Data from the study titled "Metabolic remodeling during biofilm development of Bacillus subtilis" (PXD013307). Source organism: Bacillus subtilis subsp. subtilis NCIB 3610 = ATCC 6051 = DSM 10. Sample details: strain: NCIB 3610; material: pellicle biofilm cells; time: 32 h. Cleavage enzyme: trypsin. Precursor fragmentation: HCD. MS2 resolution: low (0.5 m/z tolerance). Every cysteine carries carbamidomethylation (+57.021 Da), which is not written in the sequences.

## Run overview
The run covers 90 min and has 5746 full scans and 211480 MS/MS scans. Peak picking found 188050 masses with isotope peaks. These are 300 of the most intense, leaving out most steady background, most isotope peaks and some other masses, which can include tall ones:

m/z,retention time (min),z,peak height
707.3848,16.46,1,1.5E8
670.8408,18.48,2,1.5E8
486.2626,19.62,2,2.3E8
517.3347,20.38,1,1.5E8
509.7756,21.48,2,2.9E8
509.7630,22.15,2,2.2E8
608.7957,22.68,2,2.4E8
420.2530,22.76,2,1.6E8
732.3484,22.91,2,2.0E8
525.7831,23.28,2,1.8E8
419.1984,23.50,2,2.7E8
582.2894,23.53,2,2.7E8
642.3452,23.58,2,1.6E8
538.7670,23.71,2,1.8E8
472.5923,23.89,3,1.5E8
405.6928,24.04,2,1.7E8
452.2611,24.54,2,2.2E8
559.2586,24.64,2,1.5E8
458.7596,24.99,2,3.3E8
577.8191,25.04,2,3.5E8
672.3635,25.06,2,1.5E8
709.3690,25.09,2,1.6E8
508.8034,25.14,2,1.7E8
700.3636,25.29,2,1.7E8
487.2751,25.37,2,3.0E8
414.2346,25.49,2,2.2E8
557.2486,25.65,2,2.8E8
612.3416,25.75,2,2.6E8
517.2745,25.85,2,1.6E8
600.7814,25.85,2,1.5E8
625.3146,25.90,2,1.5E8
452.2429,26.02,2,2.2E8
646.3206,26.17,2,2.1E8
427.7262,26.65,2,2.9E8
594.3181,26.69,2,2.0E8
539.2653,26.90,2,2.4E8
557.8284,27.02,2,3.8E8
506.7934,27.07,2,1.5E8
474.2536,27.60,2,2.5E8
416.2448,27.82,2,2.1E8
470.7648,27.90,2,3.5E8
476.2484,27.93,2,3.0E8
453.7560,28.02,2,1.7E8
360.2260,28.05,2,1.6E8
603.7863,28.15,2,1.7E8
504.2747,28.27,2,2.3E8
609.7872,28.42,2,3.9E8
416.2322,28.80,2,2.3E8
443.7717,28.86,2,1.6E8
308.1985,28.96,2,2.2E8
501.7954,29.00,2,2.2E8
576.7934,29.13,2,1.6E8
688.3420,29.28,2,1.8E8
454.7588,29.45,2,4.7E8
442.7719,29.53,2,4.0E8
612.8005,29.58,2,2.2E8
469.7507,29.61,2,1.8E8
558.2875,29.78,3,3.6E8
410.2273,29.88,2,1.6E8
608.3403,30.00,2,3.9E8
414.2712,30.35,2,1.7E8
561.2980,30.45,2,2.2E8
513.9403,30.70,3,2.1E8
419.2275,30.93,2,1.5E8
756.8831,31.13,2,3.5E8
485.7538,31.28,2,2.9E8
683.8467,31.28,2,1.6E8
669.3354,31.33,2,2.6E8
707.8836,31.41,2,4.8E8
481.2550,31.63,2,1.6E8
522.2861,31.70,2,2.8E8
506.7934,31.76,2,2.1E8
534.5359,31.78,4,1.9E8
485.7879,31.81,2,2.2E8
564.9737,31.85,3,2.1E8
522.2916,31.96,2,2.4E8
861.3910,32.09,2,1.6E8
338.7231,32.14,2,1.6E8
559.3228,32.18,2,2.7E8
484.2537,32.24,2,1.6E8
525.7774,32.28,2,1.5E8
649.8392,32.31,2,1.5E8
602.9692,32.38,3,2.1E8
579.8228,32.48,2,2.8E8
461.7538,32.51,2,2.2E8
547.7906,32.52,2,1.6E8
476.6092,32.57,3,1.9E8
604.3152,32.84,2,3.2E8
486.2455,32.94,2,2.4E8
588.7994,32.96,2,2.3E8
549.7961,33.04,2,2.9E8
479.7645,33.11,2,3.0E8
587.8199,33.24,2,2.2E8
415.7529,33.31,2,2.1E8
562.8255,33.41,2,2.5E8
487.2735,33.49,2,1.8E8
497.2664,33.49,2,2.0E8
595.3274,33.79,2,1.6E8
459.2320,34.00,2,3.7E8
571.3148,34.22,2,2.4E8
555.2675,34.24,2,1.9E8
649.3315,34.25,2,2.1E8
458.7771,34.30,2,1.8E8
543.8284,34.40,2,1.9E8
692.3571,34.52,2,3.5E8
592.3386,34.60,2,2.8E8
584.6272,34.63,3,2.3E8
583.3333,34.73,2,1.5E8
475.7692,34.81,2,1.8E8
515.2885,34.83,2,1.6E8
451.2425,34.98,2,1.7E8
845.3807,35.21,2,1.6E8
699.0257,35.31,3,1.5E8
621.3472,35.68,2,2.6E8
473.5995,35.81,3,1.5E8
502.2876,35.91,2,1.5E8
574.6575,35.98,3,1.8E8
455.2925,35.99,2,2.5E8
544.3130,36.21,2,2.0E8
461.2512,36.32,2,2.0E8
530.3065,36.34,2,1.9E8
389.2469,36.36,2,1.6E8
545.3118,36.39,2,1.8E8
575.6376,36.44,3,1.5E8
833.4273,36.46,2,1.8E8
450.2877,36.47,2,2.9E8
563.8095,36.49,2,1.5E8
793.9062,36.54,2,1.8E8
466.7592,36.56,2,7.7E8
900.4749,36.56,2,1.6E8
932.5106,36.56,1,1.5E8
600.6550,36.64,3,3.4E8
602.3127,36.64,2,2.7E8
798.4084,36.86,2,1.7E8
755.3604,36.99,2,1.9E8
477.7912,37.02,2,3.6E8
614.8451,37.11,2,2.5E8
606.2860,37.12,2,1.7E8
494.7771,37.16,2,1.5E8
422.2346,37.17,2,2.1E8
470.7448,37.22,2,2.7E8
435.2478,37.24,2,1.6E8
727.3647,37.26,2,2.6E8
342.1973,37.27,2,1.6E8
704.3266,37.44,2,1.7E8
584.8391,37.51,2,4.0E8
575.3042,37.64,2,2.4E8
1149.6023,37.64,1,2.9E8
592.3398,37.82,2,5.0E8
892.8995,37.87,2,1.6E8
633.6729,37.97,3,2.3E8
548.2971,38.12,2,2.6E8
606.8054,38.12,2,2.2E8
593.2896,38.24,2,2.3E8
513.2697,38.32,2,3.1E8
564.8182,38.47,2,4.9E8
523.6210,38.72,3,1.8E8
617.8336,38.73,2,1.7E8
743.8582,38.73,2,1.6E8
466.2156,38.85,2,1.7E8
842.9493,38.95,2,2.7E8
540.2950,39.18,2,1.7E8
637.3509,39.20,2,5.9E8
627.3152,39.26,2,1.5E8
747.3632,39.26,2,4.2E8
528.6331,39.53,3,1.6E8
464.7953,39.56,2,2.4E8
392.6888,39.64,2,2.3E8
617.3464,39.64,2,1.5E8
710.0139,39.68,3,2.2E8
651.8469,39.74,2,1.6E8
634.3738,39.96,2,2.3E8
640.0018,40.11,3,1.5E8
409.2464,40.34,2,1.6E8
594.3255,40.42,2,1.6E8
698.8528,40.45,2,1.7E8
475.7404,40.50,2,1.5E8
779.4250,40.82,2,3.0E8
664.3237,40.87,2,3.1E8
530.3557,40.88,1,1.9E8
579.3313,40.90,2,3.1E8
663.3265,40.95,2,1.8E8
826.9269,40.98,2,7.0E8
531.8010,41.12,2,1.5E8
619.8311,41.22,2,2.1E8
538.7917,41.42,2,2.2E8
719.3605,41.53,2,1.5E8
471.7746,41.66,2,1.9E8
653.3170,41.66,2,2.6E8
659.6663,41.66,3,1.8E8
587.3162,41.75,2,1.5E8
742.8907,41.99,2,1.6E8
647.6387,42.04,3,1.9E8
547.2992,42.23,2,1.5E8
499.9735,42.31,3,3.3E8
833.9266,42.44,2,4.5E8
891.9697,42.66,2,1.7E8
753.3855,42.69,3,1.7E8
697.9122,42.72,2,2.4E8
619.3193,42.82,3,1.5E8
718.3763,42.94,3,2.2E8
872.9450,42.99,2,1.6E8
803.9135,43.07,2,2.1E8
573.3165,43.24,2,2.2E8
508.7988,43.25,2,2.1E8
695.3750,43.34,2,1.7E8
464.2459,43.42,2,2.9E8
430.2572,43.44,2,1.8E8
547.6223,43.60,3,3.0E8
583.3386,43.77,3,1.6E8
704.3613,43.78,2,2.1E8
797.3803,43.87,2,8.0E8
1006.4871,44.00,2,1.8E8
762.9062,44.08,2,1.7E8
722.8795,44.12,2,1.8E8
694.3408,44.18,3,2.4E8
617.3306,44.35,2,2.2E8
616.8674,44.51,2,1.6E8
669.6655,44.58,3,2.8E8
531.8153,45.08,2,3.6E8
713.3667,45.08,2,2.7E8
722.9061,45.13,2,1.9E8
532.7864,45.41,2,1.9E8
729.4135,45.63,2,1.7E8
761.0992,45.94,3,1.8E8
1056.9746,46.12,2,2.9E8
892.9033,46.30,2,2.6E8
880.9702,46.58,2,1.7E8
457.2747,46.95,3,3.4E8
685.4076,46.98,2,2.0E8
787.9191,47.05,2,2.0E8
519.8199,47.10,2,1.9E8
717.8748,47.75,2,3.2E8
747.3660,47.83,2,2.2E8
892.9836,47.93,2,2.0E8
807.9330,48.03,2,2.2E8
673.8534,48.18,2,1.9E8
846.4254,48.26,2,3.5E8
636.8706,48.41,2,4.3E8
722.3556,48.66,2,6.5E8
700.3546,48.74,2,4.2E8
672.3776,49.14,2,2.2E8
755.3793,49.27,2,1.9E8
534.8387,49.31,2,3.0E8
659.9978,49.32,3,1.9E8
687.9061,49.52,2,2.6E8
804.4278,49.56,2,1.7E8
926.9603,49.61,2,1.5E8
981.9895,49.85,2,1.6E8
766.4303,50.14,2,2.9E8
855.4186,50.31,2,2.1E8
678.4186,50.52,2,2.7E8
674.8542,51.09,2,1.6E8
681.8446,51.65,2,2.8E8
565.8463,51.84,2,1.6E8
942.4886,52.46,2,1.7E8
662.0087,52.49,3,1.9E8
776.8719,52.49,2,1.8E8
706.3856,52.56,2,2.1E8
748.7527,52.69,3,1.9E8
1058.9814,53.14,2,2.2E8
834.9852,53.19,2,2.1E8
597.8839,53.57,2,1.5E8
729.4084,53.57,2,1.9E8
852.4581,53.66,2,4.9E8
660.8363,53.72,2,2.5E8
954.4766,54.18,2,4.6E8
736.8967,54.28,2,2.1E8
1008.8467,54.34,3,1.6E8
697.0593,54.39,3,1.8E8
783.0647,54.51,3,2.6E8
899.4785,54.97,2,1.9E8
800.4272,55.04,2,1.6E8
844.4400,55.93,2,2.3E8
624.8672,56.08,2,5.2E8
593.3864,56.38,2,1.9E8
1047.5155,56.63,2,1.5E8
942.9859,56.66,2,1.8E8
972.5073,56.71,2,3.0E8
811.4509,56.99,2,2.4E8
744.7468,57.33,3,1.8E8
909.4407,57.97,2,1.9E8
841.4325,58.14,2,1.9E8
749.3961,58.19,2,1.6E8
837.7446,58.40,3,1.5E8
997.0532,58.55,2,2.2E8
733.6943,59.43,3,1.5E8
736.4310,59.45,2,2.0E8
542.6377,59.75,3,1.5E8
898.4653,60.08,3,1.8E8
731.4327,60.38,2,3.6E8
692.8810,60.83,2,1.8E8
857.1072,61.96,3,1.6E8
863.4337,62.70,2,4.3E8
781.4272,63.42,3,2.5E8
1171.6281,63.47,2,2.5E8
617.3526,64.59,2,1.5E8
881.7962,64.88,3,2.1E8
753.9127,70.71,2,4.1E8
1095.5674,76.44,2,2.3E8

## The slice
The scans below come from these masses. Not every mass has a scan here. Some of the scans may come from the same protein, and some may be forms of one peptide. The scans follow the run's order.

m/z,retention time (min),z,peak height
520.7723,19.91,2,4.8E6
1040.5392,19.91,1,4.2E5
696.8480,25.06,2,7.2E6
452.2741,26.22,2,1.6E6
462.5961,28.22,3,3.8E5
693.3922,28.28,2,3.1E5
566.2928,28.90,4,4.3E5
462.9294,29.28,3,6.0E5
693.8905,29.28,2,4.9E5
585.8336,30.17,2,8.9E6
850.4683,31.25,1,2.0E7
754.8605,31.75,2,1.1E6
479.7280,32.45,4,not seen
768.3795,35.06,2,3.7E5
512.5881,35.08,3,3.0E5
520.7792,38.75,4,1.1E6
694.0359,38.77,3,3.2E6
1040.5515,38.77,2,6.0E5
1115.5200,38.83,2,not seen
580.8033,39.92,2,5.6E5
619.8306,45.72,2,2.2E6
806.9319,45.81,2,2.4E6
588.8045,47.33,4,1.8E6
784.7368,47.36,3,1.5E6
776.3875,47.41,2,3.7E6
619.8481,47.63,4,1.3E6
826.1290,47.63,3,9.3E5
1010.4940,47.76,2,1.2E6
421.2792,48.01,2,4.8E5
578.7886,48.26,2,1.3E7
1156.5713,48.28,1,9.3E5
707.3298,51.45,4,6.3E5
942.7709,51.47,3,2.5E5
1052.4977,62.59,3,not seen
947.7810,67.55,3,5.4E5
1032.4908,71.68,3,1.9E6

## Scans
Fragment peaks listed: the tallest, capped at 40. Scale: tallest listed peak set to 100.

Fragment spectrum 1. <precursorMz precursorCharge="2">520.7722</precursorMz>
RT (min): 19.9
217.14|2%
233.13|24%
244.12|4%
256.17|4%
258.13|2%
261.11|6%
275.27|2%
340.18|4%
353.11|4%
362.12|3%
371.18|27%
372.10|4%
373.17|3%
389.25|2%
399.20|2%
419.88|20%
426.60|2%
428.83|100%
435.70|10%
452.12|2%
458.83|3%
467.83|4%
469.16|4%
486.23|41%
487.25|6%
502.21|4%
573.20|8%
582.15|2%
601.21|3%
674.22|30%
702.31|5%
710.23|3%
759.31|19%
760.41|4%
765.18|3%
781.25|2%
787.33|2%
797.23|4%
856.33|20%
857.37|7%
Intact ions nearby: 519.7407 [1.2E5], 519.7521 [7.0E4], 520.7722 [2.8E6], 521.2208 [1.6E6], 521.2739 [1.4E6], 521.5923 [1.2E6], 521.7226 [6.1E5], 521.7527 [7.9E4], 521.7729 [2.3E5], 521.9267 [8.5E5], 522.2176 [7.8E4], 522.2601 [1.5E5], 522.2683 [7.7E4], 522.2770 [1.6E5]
Interpretation: ALPGTDPNQK - 99%
Peak labels:
mz,ion
275.27,y2
389.25,y3
486.23,y4
601.21,y5
702.31,y6
759.31,y7
856.33,y8
428.83,y8^2
258.13,y2-17
469.16,y4-17
419.88,y8-18^2
371.18,y3-18 or y7-18^2
487.25,y4 iso1
760.41,y7 iso1
857.37,y8 iso1

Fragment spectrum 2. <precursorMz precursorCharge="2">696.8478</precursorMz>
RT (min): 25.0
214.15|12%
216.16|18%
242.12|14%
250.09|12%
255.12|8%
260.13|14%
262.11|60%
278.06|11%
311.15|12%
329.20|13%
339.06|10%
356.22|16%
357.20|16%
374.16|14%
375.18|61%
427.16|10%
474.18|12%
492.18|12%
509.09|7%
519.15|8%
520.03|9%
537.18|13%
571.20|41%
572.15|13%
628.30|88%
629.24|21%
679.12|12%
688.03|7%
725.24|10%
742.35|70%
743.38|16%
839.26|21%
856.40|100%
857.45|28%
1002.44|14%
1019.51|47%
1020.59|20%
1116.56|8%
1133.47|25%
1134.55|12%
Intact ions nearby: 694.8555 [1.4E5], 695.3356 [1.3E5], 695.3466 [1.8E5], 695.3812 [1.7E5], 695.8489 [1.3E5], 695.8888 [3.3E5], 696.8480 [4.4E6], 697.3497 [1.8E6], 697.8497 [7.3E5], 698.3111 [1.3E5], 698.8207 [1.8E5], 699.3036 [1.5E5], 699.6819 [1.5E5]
Interpretation: TGTNYNNGPVLSR - 95%
Peak labels:
mz,ion
262.11,y2
375.18,y3
474.18,y4
571.20,y5
628.30,y6
742.35,y7
856.40,y8
1019.51,y9
1133.47,y10
260.13,b3
374.16,b4
537.18,b5
1002.44,y9-17
1116.56,y10-17
242.12,b3-18
356.22,b4-18
519.15,b5-18
520.03,b5-17
509.09,a5
357.20,y3-18 or b4-17
688.03,p-18^2
572.15,y5 iso1
629.24,y6 iso1
743.38,y7 iso1
857.45,y8 iso1
1020.59,y9 iso1
1134.55,y10 iso1

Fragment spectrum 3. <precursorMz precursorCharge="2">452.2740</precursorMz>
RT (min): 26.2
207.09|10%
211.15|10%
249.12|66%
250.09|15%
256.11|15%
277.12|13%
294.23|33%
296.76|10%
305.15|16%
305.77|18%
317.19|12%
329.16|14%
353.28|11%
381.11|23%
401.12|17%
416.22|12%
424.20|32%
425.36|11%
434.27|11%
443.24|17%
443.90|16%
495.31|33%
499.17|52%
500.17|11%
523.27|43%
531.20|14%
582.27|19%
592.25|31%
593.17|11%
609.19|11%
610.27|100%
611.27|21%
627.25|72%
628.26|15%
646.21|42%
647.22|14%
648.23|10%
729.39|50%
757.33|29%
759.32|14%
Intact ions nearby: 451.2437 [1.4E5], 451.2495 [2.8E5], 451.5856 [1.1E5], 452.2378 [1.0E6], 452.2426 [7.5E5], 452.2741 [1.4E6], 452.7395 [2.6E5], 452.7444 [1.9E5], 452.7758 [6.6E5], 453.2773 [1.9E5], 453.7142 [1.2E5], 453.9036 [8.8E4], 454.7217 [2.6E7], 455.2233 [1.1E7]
Interpretation: RVPAVSFK - 99%
Peak labels:
mz,ion
294.23,y2
381.11,y3
256.11,b2
353.28,b3
424.20,b4
523.27,b5
610.27,b6
757.33,b7
277.12,y2-17
592.25,b6-18
582.27,a6
443.24,p-18^2
425.36,b4 iso1
593.17,b6-18 iso1
611.27,b6 iso1

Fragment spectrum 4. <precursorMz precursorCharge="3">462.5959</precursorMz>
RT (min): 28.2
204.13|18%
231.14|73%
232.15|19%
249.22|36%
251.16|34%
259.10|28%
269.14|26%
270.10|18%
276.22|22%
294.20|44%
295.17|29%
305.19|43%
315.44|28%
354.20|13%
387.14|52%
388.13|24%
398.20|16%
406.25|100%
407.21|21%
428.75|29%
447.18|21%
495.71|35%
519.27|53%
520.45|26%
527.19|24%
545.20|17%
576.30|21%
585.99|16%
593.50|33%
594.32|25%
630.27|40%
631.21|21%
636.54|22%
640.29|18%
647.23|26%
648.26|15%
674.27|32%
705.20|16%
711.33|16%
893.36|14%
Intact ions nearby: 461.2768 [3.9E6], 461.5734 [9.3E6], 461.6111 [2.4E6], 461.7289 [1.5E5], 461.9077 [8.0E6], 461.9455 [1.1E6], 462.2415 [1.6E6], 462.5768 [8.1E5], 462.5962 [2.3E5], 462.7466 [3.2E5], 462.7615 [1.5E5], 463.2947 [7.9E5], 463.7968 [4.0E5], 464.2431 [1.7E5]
Interpretation: RQLELAVETAQK - 80% or other - 20%
Peak labels:
mz,ion
447.18,y4
576.30,y5
398.20,b3
527.19,b4
640.29,b5
711.33,b6

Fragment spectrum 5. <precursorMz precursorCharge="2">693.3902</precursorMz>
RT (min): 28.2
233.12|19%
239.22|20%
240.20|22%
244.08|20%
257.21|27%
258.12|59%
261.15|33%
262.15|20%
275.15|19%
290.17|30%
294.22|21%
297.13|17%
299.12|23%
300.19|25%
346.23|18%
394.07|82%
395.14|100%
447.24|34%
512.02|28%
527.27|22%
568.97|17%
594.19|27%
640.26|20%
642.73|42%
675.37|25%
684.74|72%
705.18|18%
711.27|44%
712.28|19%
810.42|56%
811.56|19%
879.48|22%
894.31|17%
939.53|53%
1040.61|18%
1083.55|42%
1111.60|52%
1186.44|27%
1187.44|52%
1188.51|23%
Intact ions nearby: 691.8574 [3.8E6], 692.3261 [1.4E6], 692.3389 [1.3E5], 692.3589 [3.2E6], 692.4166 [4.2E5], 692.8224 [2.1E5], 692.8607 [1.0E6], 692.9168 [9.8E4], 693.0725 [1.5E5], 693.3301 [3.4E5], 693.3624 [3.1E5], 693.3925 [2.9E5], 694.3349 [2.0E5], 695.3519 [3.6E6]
Interpretation: RQLELAVETAQK - 99%
Peak labels:
mz,ion
275.15,y2
346.23,y3
447.24,y4
675.37,y6
527.27,b4
640.26,b5
711.27,b6
810.42,b7
939.53,b8
1040.61,b9
1111.60,b10
258.12,y2-17
257.21,a2
684.74,p-18^2
712.28,b6 iso1
811.56,b7 iso1

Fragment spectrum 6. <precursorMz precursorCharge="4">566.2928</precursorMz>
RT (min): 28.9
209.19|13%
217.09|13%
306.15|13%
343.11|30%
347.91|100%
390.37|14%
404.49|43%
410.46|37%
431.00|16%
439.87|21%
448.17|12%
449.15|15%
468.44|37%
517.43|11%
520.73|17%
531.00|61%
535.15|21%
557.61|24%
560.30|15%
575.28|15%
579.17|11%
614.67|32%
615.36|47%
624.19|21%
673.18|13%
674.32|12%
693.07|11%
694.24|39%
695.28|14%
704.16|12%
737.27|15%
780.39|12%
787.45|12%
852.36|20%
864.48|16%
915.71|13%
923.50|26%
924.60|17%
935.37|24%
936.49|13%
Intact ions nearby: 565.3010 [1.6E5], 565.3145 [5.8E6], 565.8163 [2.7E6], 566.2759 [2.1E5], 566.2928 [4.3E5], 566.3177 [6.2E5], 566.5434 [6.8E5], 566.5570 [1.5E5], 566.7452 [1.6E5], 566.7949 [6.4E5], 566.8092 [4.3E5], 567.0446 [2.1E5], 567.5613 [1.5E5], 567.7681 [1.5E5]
Interpretation: HRDLGDLAGVPAHADISGHPAR - 99%
Peak labels:
mz,ion
343.11,y3
624.19,y6
737.27,y7
852.36,y8
923.50,y9
531.00,y10^2
614.67,y12^2
410.46,y12^3
693.07,y14^2
579.17,b5
694.24,b6
347.91,b6^2
439.87,b8^2
935.37,b9
468.44,b9^2
673.18,b20^3
695.28,b6 iso1
924.60,y9 iso1
936.49,b9 iso1

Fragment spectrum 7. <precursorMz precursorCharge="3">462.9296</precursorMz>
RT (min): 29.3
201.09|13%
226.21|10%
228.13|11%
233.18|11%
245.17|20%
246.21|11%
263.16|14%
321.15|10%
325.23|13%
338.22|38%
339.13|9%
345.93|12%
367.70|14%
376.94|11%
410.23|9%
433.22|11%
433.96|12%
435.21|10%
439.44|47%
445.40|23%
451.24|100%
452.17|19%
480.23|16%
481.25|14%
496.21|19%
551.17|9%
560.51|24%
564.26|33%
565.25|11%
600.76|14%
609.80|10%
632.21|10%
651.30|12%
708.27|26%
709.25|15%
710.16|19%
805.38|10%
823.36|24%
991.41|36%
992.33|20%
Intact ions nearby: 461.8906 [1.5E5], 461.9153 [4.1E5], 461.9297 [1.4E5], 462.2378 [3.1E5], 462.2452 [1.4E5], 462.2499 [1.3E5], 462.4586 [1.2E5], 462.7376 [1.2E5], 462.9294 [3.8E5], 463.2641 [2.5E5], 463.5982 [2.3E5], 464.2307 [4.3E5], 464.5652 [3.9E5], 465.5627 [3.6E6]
Interpretation: APVKPADGSILYR - 99%
Peak labels:
mz,ion
338.22,y2
451.24,y3
226.21,y3^2
651.30,y5
708.27,y6
991.41,y9
496.21,y9^2
560.51,y10^2
609.80,y11^2
439.44,y12^3
433.22,y3-18
600.76,y11-18^2
564.26,y4 or b6
805.38,b9-18 or y7-18
823.36,y7 or b9
452.17,y3 iso1
709.25,y6 iso1
992.33,y9 iso1

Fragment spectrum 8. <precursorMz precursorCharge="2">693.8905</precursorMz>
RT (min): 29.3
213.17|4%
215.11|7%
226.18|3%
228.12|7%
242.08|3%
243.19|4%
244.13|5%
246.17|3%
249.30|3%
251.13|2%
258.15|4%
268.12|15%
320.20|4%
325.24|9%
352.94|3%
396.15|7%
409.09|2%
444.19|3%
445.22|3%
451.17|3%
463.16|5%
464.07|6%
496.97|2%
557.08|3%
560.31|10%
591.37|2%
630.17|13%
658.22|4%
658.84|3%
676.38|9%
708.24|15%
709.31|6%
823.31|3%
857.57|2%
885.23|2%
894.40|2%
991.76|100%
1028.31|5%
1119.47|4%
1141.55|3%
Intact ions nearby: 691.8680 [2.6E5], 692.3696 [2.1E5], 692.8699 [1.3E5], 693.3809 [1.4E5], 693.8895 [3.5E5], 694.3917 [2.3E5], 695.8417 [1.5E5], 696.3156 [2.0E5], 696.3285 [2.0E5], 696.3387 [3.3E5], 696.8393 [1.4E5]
The same neutral mass as scan 7, in a different charge state and at about the same time. Shared peaks include that scan's y3, y6 and y10^2.
Interpretation: APVKPADGSILYR - 99%
Peak labels:
mz,ion
451.17,y3
708.24,y6
894.40,y8
1119.47,y10
560.31,y10^2
658.22,y12^2
268.12,b3
396.15,b4
709.31,y6 iso1

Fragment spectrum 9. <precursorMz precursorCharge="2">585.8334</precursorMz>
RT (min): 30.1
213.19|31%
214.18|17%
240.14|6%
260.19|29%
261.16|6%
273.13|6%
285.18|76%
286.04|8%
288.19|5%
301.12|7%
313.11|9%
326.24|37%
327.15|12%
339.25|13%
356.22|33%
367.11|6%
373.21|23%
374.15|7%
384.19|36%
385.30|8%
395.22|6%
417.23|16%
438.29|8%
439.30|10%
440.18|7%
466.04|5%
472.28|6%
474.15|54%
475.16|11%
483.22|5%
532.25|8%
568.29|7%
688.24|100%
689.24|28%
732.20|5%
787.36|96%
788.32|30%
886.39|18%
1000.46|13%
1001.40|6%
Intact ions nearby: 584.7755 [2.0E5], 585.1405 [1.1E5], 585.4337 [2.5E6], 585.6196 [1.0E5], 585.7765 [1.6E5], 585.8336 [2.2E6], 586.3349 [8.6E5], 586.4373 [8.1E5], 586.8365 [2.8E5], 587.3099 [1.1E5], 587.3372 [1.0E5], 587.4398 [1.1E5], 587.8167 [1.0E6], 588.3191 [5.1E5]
Interpretation: VANVVTLGGANR - 99%
Peak labels:
mz,ion
417.23,y4
474.15,y5
688.24,y7
787.36,y8
886.39,y9
1000.46,y10
285.18,b3
384.19,b4
483.22,b5
367.11,b4-17
356.22,a4
385.30,b4 iso1
475.16,y5 iso1
689.24,y7 iso1
788.32,y8 iso1
1001.40,y10 iso1

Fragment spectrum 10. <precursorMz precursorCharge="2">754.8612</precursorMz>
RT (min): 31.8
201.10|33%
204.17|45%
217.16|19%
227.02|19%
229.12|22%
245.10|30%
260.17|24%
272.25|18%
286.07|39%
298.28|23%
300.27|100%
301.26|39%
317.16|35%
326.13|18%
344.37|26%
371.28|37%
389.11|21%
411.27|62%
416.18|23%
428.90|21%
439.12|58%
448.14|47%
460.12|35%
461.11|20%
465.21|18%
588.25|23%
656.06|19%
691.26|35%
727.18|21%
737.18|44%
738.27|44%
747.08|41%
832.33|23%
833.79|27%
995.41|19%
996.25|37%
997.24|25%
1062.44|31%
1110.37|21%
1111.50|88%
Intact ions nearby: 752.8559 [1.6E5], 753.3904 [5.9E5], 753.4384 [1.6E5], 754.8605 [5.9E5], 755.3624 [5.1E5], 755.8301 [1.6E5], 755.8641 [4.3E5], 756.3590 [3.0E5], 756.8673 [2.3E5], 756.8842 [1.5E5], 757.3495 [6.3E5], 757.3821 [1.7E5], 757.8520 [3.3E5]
Interpretation: IGEVDYDEQAELK - 99%
Peak labels:
mz,ion
260.17,y2
389.11,y3
460.12,y4
588.25,y5
832.33,y7
995.41,y8
1110.37,y9
300.27,b3

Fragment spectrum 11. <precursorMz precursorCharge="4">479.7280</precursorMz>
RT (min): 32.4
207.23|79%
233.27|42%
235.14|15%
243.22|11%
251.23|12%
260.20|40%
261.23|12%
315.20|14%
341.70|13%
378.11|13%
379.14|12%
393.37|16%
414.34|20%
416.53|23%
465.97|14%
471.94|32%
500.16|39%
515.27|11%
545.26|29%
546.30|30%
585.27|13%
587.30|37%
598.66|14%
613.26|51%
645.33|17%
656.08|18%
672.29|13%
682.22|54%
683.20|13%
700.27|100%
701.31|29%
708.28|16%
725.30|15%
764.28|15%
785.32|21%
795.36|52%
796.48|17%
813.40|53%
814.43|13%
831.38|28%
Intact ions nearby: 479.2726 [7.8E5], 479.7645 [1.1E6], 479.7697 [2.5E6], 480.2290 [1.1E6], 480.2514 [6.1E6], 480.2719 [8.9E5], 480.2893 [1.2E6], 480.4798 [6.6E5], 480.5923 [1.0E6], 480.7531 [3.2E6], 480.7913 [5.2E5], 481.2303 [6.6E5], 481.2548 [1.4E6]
Interpretation: no confident match

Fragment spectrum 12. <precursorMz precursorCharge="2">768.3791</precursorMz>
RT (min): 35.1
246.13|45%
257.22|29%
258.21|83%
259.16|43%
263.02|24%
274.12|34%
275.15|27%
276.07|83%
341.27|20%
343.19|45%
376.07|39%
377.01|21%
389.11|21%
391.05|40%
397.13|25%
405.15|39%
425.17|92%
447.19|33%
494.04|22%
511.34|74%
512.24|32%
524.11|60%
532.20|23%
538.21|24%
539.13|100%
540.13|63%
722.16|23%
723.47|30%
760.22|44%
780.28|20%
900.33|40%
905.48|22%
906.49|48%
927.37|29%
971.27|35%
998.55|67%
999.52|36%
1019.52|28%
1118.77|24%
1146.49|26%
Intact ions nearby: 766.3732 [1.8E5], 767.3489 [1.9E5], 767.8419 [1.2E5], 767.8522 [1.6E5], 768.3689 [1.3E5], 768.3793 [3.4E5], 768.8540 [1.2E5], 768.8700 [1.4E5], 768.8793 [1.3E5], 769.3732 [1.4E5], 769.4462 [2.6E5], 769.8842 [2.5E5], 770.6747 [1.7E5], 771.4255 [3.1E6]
Interpretation: RGEPVPGSFAFDEK - 99%
Peak labels:
mz,ion
276.07,y2
391.05,y3
538.21,y4
900.33,y8
343.19,b3
539.13,b5
780.28,b8
927.37,b9
998.55,b10
999.52,b10 iso1

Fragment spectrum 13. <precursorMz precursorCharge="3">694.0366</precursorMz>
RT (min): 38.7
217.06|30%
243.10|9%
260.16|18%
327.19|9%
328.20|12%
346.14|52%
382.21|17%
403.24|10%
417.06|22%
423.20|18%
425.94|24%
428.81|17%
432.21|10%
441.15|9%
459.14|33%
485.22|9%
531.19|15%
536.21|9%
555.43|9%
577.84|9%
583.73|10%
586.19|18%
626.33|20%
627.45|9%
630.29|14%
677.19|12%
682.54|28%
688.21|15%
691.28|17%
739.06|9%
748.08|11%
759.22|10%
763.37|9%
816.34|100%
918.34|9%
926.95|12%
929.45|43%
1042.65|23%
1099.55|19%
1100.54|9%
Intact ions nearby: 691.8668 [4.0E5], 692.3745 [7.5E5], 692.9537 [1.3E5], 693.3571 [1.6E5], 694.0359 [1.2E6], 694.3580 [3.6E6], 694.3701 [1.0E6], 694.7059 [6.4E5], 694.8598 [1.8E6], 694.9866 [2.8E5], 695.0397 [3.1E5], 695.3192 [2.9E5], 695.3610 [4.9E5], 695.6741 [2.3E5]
Interpretation: KVDIVAHSMGGANTLYYIK - 99%
Peak labels:
mz,ion
260.16,y2
423.20,y3
586.19,y4
1042.65,y9
1099.55,y10
926.95,y17^2
555.43,b5
626.33,b6
382.21,b7^2
425.94,b8^2
583.73,b12^2
691.28,b14^2
748.08,b15^2
243.10,y2-17
682.54,b14-18^2
739.06,b15-18^2
763.37,b7 or y14^2
688.21,p-18^3
627.45,b6 iso1
1100.54,y10 iso1

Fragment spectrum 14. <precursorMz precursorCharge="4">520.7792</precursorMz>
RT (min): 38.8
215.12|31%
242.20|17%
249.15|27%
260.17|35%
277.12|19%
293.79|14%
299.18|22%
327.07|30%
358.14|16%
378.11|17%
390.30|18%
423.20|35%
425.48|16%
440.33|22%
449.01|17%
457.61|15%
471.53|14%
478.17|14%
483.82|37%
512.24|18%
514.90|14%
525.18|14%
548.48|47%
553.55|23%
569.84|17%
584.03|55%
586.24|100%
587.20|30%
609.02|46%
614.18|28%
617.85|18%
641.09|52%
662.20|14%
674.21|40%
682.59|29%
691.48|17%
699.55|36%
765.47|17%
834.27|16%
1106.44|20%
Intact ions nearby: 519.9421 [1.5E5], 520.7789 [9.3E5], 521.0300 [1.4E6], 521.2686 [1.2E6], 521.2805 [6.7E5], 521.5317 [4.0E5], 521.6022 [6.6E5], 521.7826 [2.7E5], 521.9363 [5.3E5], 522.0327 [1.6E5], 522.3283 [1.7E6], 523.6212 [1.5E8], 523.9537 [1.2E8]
Same neutral mass as scan 13, at another charge and at about the same time. The peaks in common include that scan's b12^2, b14^2, y2, y3 and y4.
Interpretation: KVDIVAHSMGGANTLYYIK - 99%
Peak labels:
mz,ion
260.17,y2
423.20,y3
586.24,y4
293.79,y4^2
699.55,y5
548.48,b11^2
584.03,b12^2
641.09,b13^2
691.48,b14^2
553.55,b16^3
242.20,y2-18
587.20,y4 iso1

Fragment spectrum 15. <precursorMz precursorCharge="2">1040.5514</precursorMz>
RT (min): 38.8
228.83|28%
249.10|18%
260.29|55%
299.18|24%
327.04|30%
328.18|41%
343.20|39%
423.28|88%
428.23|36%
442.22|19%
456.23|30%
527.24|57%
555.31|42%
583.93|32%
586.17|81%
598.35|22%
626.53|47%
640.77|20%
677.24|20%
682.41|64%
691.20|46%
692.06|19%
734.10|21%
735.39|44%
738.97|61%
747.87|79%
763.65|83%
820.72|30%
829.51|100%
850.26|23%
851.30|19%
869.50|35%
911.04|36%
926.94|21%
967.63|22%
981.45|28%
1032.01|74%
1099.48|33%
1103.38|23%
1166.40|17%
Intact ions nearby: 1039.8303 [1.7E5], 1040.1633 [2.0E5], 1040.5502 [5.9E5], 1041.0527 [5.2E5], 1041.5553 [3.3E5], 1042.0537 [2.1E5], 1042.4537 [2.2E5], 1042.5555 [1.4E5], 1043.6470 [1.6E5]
The same neutral mass as scan 13, in a different charge state and at about the same time. Recurring here: that scan's b6, b12^2, b15^2, y2, y3, y4, y10 and y17^2.
Interpretation: KVDIVAHSMGGANTLYYIK - 99%
Peak labels:
mz,ion
260.29,y2
423.28,y3
586.17,y4
1099.48,y10
869.50,y16^2
926.94,y17^2
343.20,b3
456.23,b4
555.31,b5
626.53,b6
850.26,b8
981.45,b9
1166.40,b12
583.93,b12^2
640.77,b13^2
747.87,b15^2
829.51,b16^2
911.04,b17^2
598.35,a6
763.65,y14^2 or b7

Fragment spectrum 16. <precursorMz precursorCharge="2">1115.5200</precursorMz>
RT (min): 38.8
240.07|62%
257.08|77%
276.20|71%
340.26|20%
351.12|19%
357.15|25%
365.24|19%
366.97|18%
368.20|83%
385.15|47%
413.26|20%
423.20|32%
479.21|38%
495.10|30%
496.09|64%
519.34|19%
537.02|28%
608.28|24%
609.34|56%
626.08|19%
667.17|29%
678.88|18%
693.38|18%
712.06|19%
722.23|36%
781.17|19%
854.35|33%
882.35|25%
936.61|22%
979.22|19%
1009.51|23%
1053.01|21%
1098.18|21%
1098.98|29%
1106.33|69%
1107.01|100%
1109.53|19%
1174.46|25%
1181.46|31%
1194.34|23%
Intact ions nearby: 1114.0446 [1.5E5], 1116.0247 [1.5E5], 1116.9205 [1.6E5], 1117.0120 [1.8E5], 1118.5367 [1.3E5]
Interpretation: QQQQLLDDSEHQLDEFKE - 90%
Peak labels:
mz,ion
276.20,y2
423.20,y3
667.17,y5
1174.46,y9
257.08,b2
385.15,b3
854.35,b7
240.07,b2-17
368.20,b3-17
495.10,b4-18
496.09,b4-17
608.28,b5-18
609.34,b5-17
357.15,a3
1106.33,p-18^2

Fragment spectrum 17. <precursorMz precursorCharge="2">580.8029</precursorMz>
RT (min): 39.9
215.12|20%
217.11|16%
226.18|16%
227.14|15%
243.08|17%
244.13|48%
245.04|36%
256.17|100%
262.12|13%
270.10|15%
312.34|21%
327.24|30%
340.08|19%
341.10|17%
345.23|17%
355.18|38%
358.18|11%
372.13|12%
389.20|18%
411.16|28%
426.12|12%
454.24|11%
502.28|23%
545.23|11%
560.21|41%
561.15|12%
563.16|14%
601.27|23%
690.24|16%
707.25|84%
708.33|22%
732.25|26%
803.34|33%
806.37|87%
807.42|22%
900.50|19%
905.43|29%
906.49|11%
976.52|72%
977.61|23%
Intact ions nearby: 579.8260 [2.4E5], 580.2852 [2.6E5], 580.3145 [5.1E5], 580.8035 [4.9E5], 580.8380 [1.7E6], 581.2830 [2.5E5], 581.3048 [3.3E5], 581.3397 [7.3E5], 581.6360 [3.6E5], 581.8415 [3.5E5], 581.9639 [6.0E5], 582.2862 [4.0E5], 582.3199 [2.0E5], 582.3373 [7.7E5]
Interpretation: EDIAMVLNGAK - 99%
Peak labels:
mz,ion
389.20,y4
502.28,y5
601.27,y6
732.25,y7
803.34,y8
358.18,b3
560.21,b5
372.13,y4-17
340.08,b3-18
411.16,b4-18
217.11,a2
561.15,b5 iso1

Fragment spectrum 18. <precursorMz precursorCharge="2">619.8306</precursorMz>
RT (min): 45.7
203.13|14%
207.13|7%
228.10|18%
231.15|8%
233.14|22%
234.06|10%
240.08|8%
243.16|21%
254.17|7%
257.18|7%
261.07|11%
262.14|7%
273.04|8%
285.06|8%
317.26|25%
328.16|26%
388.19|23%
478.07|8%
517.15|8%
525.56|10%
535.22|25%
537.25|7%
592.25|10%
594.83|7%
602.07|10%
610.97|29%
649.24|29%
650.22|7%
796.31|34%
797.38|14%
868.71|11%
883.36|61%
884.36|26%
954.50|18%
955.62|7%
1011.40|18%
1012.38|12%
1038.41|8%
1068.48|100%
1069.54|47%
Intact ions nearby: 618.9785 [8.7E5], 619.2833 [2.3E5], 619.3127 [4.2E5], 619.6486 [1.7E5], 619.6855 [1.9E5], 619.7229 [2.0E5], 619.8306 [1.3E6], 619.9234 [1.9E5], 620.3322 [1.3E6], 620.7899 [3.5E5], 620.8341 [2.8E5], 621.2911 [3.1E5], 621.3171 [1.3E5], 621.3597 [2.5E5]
Interpretation: GIGGASFNFAGIK - 99%
Peak labels:
mz,ion
317.26,y3
388.19,y4
535.22,y5
649.24,y6
796.31,y7
883.36,y8
954.50,y9
1011.40,y10
1068.48,y11
228.10,b3
285.06,b4
243.16,y2-17
517.15,y5-18
257.18,a4
328.16,a5
610.97,p-18^2
650.22,y6 iso1
797.38,y7 iso1
884.36,y8 iso1
955.62,y9 iso1
1012.38,y10 iso1
1069.54,y11 iso1

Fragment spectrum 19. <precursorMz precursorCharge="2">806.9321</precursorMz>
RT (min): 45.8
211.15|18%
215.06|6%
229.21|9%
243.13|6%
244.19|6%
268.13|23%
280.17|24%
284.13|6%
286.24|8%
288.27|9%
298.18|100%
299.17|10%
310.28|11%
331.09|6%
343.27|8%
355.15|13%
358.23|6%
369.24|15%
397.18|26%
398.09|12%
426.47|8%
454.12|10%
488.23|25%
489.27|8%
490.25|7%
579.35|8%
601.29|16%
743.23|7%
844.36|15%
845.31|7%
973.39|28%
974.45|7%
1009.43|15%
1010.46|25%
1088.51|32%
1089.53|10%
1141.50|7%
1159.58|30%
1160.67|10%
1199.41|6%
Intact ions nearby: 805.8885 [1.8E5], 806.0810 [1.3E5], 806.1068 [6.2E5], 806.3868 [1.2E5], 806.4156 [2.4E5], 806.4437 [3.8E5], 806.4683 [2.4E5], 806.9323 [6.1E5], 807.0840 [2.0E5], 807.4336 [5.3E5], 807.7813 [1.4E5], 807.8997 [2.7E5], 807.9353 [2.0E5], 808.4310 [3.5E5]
Interpretation: SPIVGADENELSLIR - 99%
Peak labels:
mz,ion
288.27,y2
488.23,y4
601.29,y5
844.36,y7
973.39,y8
1088.51,y9
1159.58,y10
298.18,b3
397.18,b4
454.12,b5
1141.50,y10-18
1199.41,y11-17
280.17,b3-18
369.24,a4
489.27,y4 iso1
845.31,y7 iso1
974.45,y8 iso1
1089.53,y9 iso1
1160.67,y10 iso1

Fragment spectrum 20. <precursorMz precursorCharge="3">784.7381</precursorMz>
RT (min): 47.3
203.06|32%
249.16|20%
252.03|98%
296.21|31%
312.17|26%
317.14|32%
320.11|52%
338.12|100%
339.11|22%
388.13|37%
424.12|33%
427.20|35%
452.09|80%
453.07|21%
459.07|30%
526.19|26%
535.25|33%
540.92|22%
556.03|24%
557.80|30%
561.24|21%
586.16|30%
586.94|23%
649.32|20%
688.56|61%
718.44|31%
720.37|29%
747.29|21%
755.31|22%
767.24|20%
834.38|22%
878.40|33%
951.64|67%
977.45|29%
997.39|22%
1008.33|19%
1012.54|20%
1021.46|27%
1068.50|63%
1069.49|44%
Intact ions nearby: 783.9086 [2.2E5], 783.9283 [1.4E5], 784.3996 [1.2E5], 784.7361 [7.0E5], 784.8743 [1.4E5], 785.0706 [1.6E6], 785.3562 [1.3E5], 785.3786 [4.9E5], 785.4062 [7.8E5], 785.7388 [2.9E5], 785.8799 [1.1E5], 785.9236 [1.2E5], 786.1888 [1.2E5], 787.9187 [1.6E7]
Against scan 18, this peptide measures about 1113.55 Da heavier. Shared peaks include that scan's y3, y4, y5, y6 and y11.
Interpretation: AEHNPVVMVHGIGGASFNFAGIK - 99%
Peak labels:
mz,ion
317.14,y3
388.13,y4
535.25,y5
649.32,y6
1068.50,y11
688.56,y14^2
1008.33,y20^2
338.12,b3
452.09,b4
747.29,b7
878.40,b8
977.45,b9
557.80,b10^2
586.16,b11^2
320.11,b3-18
526.19,y11-17^2 or y11-18^2
453.07,b4 iso1
1069.49,y11 iso1

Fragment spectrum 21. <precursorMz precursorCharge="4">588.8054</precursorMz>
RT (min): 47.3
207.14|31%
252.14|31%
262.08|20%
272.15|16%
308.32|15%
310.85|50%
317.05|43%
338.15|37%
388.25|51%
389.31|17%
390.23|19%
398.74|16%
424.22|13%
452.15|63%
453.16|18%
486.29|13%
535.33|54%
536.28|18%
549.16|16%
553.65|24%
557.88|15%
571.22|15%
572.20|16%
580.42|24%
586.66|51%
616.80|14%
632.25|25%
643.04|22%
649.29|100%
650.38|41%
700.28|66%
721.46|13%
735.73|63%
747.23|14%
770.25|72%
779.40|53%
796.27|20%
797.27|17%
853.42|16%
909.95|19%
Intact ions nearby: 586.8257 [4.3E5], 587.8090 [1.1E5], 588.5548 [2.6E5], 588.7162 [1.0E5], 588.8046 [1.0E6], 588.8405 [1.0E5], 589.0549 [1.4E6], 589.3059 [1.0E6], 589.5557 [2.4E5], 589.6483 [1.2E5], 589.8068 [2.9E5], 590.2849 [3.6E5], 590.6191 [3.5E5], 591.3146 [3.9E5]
Same neutral mass as scan 20, at another charge and at about the same time. Recurring here: scan 20's b3, b4, b7, b10^2, y3, y4, y5 and y6.
Interpretation: AEHNPVVMVHGIGGASFNFAGIK - 99%
Peak labels:
mz,ion
317.05,y3
388.25,y4
535.33,y5
649.29,y6
796.27,y7
398.74,y7^2
853.42,y17^2
338.15,b3
452.15,b4
549.16,b5
747.23,b7
557.88,b10^2
586.66,b11^2
643.04,b12^2
700.28,b14^2
735.73,b15^2
632.25,y6-17
389.31,y4 iso1
453.16,b4 iso1
536.28,y5 iso1
650.38,y6 iso1

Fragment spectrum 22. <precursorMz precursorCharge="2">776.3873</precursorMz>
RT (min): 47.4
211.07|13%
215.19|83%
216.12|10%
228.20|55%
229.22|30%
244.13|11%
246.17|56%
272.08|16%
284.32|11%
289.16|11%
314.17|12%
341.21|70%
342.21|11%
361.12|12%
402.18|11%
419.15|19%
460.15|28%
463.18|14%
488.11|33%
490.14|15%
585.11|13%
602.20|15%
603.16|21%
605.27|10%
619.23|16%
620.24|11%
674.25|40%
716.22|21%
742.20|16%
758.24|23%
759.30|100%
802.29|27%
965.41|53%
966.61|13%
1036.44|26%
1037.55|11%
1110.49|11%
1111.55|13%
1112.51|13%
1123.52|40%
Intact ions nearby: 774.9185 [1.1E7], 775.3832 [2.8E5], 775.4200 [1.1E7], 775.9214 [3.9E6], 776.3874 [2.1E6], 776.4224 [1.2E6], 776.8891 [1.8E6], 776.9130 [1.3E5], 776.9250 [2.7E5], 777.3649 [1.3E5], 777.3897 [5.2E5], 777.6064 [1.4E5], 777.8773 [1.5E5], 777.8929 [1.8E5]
Interpretation: TLVDSAYQAIEDAR - 99%
Peak labels:
mz,ion
246.17,y2
361.12,y3
490.14,y4
603.16,y5
674.25,y6
802.29,y7
402.18,y7^2
965.41,y8
1036.44,y9
1123.52,y10
215.19,b2
314.17,b3
228.20,y2-18
1037.55,y9 iso1

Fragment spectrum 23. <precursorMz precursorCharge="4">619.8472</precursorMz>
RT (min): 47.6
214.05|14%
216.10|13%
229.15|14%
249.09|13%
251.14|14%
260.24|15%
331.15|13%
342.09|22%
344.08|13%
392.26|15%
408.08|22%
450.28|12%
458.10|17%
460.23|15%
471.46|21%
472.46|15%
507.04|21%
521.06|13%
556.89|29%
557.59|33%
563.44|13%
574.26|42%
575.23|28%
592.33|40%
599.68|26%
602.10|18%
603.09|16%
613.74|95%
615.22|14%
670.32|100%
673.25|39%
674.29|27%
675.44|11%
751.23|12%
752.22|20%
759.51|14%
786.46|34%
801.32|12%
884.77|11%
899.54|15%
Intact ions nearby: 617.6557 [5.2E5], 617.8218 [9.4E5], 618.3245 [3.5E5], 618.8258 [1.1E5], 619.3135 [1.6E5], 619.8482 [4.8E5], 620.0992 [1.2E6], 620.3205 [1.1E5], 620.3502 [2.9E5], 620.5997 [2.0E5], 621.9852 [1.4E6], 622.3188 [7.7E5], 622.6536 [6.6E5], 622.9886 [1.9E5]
Interpretation: NVQIHGVGHIGLLYSSQVNSLIK - 99%
Peak labels:
mz,ion
260.24,y2
460.23,y4
574.26,y5
801.32,y7
214.05,b2
342.09,b3
592.33,b5
556.89,b11^2
613.74,b12^2
670.32,b13^2
751.23,b14^2
673.25,y6 or b19^3

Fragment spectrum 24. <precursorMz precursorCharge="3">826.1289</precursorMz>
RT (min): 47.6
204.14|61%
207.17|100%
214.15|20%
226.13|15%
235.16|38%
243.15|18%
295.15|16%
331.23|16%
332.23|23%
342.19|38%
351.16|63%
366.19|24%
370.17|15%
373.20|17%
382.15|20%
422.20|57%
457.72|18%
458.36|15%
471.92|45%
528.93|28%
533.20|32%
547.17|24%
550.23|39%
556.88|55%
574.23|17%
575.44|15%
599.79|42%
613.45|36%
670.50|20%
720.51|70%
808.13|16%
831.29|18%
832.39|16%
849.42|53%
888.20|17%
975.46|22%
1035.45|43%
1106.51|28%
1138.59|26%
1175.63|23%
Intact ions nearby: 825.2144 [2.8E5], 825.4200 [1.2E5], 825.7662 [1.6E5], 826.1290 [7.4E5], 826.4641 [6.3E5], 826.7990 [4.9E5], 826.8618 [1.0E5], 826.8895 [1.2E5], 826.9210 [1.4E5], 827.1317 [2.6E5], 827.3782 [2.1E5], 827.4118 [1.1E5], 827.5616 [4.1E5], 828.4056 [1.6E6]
The same neutral mass as scan 23, in a different charge state and at about the same time. Shared peaks include that scan's b2, b3, b11^2 and b12^2.
Interpretation: NVQIHGVGHIGLLYSSQVNSLIK - 90%
Peak labels:
mz,ion
373.20,y3
975.46,y9
1138.59,y10
214.15,b2
342.19,b3
471.92,b9^2
556.88,b11^2
613.45,b12^2
243.15,y2-17
574.23,y5 or b5-18

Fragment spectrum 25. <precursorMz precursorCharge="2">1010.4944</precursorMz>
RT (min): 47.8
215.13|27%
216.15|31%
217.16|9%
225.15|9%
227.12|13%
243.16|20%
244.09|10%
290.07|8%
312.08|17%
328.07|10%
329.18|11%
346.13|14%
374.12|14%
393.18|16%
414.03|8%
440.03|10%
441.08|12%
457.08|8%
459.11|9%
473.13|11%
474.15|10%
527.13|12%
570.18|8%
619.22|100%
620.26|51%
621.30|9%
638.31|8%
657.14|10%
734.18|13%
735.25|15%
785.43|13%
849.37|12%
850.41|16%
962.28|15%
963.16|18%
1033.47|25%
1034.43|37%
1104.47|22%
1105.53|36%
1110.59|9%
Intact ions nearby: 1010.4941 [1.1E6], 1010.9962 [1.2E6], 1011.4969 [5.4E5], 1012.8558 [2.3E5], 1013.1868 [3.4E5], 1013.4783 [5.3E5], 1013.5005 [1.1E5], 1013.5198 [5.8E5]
Interpretation: ELSQSEELAALDDPEFVK - 90%
Peak labels:
mz,ion
393.18,y3
619.22,y5
734.18,y6
849.37,y7
962.28,y8
1033.47,y9
1104.47,y10
243.16,b2
225.15,b2-18
312.08,b3-18
440.03,b4-18
441.08,b4-17
527.13,b5-18
657.14,b6-17
785.43,b7-18
215.13,a2
620.26,y5 iso1

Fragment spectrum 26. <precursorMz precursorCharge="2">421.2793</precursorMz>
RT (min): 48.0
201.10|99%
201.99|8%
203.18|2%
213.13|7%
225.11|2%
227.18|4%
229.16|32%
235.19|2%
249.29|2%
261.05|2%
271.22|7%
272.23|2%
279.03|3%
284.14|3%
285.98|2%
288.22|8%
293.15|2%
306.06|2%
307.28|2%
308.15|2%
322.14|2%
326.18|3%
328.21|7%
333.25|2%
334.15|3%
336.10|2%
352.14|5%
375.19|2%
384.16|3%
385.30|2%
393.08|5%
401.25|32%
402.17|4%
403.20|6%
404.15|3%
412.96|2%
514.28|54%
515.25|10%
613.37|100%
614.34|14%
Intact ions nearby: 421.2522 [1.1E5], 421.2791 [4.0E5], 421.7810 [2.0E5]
Interpretation: DIVILLR - 99%
Peak labels:
mz,ion
288.22,y2
401.25,y3
514.28,y4
613.37,y5
229.16,b2
328.21,b3
271.22,y2-17
201.10,a2
402.17,y3 iso1
515.25,y4 iso1
614.34,y5 iso1

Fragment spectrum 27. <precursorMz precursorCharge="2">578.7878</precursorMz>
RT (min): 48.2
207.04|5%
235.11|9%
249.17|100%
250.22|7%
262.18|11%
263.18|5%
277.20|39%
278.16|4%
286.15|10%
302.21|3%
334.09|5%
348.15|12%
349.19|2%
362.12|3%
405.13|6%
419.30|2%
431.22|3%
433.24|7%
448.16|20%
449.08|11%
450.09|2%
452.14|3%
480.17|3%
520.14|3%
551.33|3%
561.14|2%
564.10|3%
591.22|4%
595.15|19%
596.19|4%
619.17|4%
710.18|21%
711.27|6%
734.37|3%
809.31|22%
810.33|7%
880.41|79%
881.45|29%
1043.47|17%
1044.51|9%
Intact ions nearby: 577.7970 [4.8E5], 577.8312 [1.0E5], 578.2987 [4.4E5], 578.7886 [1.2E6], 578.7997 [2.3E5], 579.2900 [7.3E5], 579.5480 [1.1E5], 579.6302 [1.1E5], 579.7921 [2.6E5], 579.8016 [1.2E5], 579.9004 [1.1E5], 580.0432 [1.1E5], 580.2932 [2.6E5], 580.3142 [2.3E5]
Interpretation: LYAVDFWDK - 99%
Peak labels:
mz,ion
262.18,y2
448.16,y3
595.15,y4
710.18,y5
809.31,y6
405.13,y6^2
880.41,y7
1043.47,y8
277.20,b2
348.15,b3
431.22,y3-17
249.17,a2
419.30,a4
596.19,y4 iso1
711.27,y5 iso1
810.33,y6 iso1
881.45,y7 iso1
1044.51,y8 iso1

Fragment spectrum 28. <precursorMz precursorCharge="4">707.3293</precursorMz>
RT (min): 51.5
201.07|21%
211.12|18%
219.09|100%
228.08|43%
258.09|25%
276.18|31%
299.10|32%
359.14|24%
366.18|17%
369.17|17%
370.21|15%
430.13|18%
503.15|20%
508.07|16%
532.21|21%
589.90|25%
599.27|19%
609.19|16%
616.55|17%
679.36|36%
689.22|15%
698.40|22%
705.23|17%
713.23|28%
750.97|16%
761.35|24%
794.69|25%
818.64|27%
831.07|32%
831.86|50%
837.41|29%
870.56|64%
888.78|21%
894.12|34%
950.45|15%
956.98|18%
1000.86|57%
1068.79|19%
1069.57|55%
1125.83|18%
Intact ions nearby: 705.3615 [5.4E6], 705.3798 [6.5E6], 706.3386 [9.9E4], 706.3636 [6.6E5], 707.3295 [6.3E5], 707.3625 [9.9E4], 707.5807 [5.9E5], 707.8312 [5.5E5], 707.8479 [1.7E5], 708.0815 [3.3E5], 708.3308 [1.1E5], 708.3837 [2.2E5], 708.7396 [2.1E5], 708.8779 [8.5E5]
Interpretation: FAVQMIHSYDLLDDDLEERMEEK - 99%
Peak labels:
mz,ion
276.18,y2
950.45,y7
532.21,y8^2
589.90,y9^2
705.23,y11^2
761.35,y12^2
508.07,y12^3
956.98,y15^2
1000.86,y16^2
1068.79,y17^2
713.23,y17^3
1125.83,y18^2
750.97,y18^3
794.69,y19^3
837.41,y20^3
870.56,y21^3
219.09,b2
258.09,y2-18
201.07,b2-18
894.12,y22^3 or b22^3

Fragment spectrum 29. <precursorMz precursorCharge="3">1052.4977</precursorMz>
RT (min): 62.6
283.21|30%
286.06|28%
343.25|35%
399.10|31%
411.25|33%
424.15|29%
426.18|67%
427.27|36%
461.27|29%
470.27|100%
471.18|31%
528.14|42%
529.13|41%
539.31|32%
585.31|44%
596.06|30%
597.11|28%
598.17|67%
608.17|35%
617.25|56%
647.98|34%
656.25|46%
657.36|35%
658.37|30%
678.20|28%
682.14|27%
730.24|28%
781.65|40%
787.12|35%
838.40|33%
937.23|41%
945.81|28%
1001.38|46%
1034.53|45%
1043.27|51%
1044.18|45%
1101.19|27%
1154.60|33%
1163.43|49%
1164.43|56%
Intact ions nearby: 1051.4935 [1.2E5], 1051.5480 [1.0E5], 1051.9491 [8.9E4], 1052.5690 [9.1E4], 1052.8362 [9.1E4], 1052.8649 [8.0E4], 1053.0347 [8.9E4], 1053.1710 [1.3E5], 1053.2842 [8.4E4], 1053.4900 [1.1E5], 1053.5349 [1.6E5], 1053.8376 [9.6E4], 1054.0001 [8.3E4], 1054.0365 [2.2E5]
Interpretation: IADQTEGELIGDEVLDELFEDEYAKGEK - 45% or IADQTEGELLGDEVLDELFEDEYAKGEK - 45%
I/L variants: identical fragment masses.
Peak labels (first sequence):
mz,ion
461.27,y4
596.06,y15^3
678.20,y6-17

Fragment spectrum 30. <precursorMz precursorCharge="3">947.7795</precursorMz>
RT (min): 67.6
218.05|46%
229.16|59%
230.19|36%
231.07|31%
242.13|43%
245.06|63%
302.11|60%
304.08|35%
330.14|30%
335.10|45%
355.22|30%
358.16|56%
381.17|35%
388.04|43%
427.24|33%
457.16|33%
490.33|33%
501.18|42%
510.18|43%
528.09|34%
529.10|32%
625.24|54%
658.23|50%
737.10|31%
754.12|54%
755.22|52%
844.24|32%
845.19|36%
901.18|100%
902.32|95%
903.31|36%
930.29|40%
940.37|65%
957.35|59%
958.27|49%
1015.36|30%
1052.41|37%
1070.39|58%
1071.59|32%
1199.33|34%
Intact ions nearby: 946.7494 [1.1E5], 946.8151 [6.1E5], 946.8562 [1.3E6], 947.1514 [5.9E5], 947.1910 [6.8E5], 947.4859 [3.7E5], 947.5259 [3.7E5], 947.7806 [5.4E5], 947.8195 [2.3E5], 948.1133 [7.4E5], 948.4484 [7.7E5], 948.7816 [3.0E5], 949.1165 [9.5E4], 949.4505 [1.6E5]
Interpretation: IADQTEGELIGDEVLDELFEDEYAK - 45% or IADQTEGELLGDEVLDELFEDEYAK - 45%
I/L variants: identical fragment masses.
Peak labels (first sequence):
mz,ion
218.05,y2
381.17,y3
510.18,y4
625.24,y5
754.12,y6
901.18,y7
658.23,b6
330.14,b6^2
844.24,b8
957.35,b9
1070.39,b10
940.37,b9-17
1052.41,b10-18
1071.59,b10 iso1

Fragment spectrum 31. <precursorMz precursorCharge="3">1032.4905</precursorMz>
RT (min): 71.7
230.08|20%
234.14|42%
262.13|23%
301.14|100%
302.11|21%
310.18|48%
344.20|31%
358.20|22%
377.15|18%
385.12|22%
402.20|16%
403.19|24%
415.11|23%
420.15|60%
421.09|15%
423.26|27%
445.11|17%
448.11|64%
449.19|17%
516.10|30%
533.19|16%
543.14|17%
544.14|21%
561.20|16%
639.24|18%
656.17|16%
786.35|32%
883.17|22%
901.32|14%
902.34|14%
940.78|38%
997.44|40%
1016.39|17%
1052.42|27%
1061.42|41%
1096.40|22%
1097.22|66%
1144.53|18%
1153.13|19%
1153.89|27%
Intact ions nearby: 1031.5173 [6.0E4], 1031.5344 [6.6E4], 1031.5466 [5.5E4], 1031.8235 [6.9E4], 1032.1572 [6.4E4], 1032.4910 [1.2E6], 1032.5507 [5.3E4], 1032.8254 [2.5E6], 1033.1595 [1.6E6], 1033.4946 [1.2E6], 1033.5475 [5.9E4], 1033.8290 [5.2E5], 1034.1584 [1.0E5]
Interpretation: ADNFLDDLAQIDELIQHQDDFSELYK - 99%
Peak labels:
mz,ion
310.18,y2
423.26,y3
639.24,y5
786.35,y6
901.32,y7
1016.39,y8
1144.53,y9
883.17,y14^2
940.78,y15^2
997.44,y16^2
1061.42,y17^2
1096.40,y18^2
1153.13,y19^2
301.14,b3
448.11,b4
561.20,b5
544.14,b5-17
420.15,a4
449.19,b4 iso1

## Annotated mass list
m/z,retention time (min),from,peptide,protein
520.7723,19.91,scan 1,ALPGTDPNQK,estA (or a close relative)
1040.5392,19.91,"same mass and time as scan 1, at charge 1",ALPGTDPNQK,estA (or a close relative)
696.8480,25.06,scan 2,TGTNYNNGPVLSR,estA
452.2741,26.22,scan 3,RVPAVSFK,addA
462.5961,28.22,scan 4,RQLELAVETAQK (uncertain),"ypzA, if the peptide is right"
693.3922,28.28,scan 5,RQLELAVETAQK,ypzA
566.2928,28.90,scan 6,HRDLGDLAGVPAHADISGHPAR,addA
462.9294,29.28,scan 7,APVKPADGSILYR,addA
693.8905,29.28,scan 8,APVKPADGSILYR,addA
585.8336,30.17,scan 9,VANVVTLGGANR,estA
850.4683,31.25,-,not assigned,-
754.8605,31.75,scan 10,IGEVDYDEQAELK,addA
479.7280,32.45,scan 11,not assigned,-
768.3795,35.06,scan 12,RGEPVPGSFAFDEK,addA
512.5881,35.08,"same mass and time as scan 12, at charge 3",RGEPVPGSFAFDEK,addA
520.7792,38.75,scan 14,KVDIVAHSMGGANTLYYIK,estA (or a close relative)
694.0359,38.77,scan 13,KVDIVAHSMGGANTLYYIK,estA (or a close relative)
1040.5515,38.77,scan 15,KVDIVAHSMGGANTLYYIK,estA (or a close relative)
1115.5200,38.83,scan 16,QQQQLLDDSEHQLDEFKE,ypzA
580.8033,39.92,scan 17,EDIAMVLNGAK,addA
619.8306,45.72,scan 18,GIGGASFNFAGIK,estA
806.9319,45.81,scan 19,SPIVGADENELSLIR,addA
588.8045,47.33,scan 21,AEHNPVVMVHGIGGASFNFAGIK,estA
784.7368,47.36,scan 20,AEHNPVVMVHGIGGASFNFAGIK,estA
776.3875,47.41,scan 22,TLVDSAYQAIEDAR,ypzA
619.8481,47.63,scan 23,NVQIHGVGHIGLLYSSQVNSLIK,estA
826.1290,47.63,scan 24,NVQIHGVGHIGLLYSSQVNSLIK,estA
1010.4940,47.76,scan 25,ELSQSEELAALDDPEFVK,ypzA
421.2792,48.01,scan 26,DIVILLR,addA
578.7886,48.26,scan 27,LYAVDFWDK,estA
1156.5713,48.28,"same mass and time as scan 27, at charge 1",LYAVDFWDK,estA
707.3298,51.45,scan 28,FAVQMIHSYDLLDDDLEERMEEK,addA
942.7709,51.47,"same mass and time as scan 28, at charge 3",FAVQMIHSYDLLDDDLEERMEEK,addA
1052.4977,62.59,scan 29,IADQTEGELIGDEVLDELFEDEYAKGEK (I or L uncertain),addA
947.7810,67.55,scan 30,IADQTEGELIGDEVLDELFEDEYAK (I or L uncertain),addA
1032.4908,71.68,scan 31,ADNFLDDLAQIDELIQHQDDFSELYK,addA

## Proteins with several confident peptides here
- Scans 1, 2, 9, 13, 14, 15, 18, 20, 21, 23, 24 and 27: 8 peptides of Lipase EstA (estA, P37957). These scans cover residues 32-54, 67-88, 101-119, 127-138, 144-153 and 179-201 of its 212 residues. 2 of the peptides could also come from a close relative.
- Scans 3, 6, 7, 8, 10, 12, 17, 19, 26, 28, 29, 30 and 31: 12 peptides of ATP-dependent helicase/nuclease subunit A (addA, P23478). These scans cover residues 132-159, 224-234, 254-287, 500-512, 584-590, 648-662, 927-971, 980-993 and 1033-1045 of its 1232 residues.
- Scans 5, 16, 22 and 25: 4 peptides of Uncharacterized protein YpzA (ypzA, O32007). These scans cover residues 17-28 and 40-89 of its 89 residues. Scan 4 may belong here too.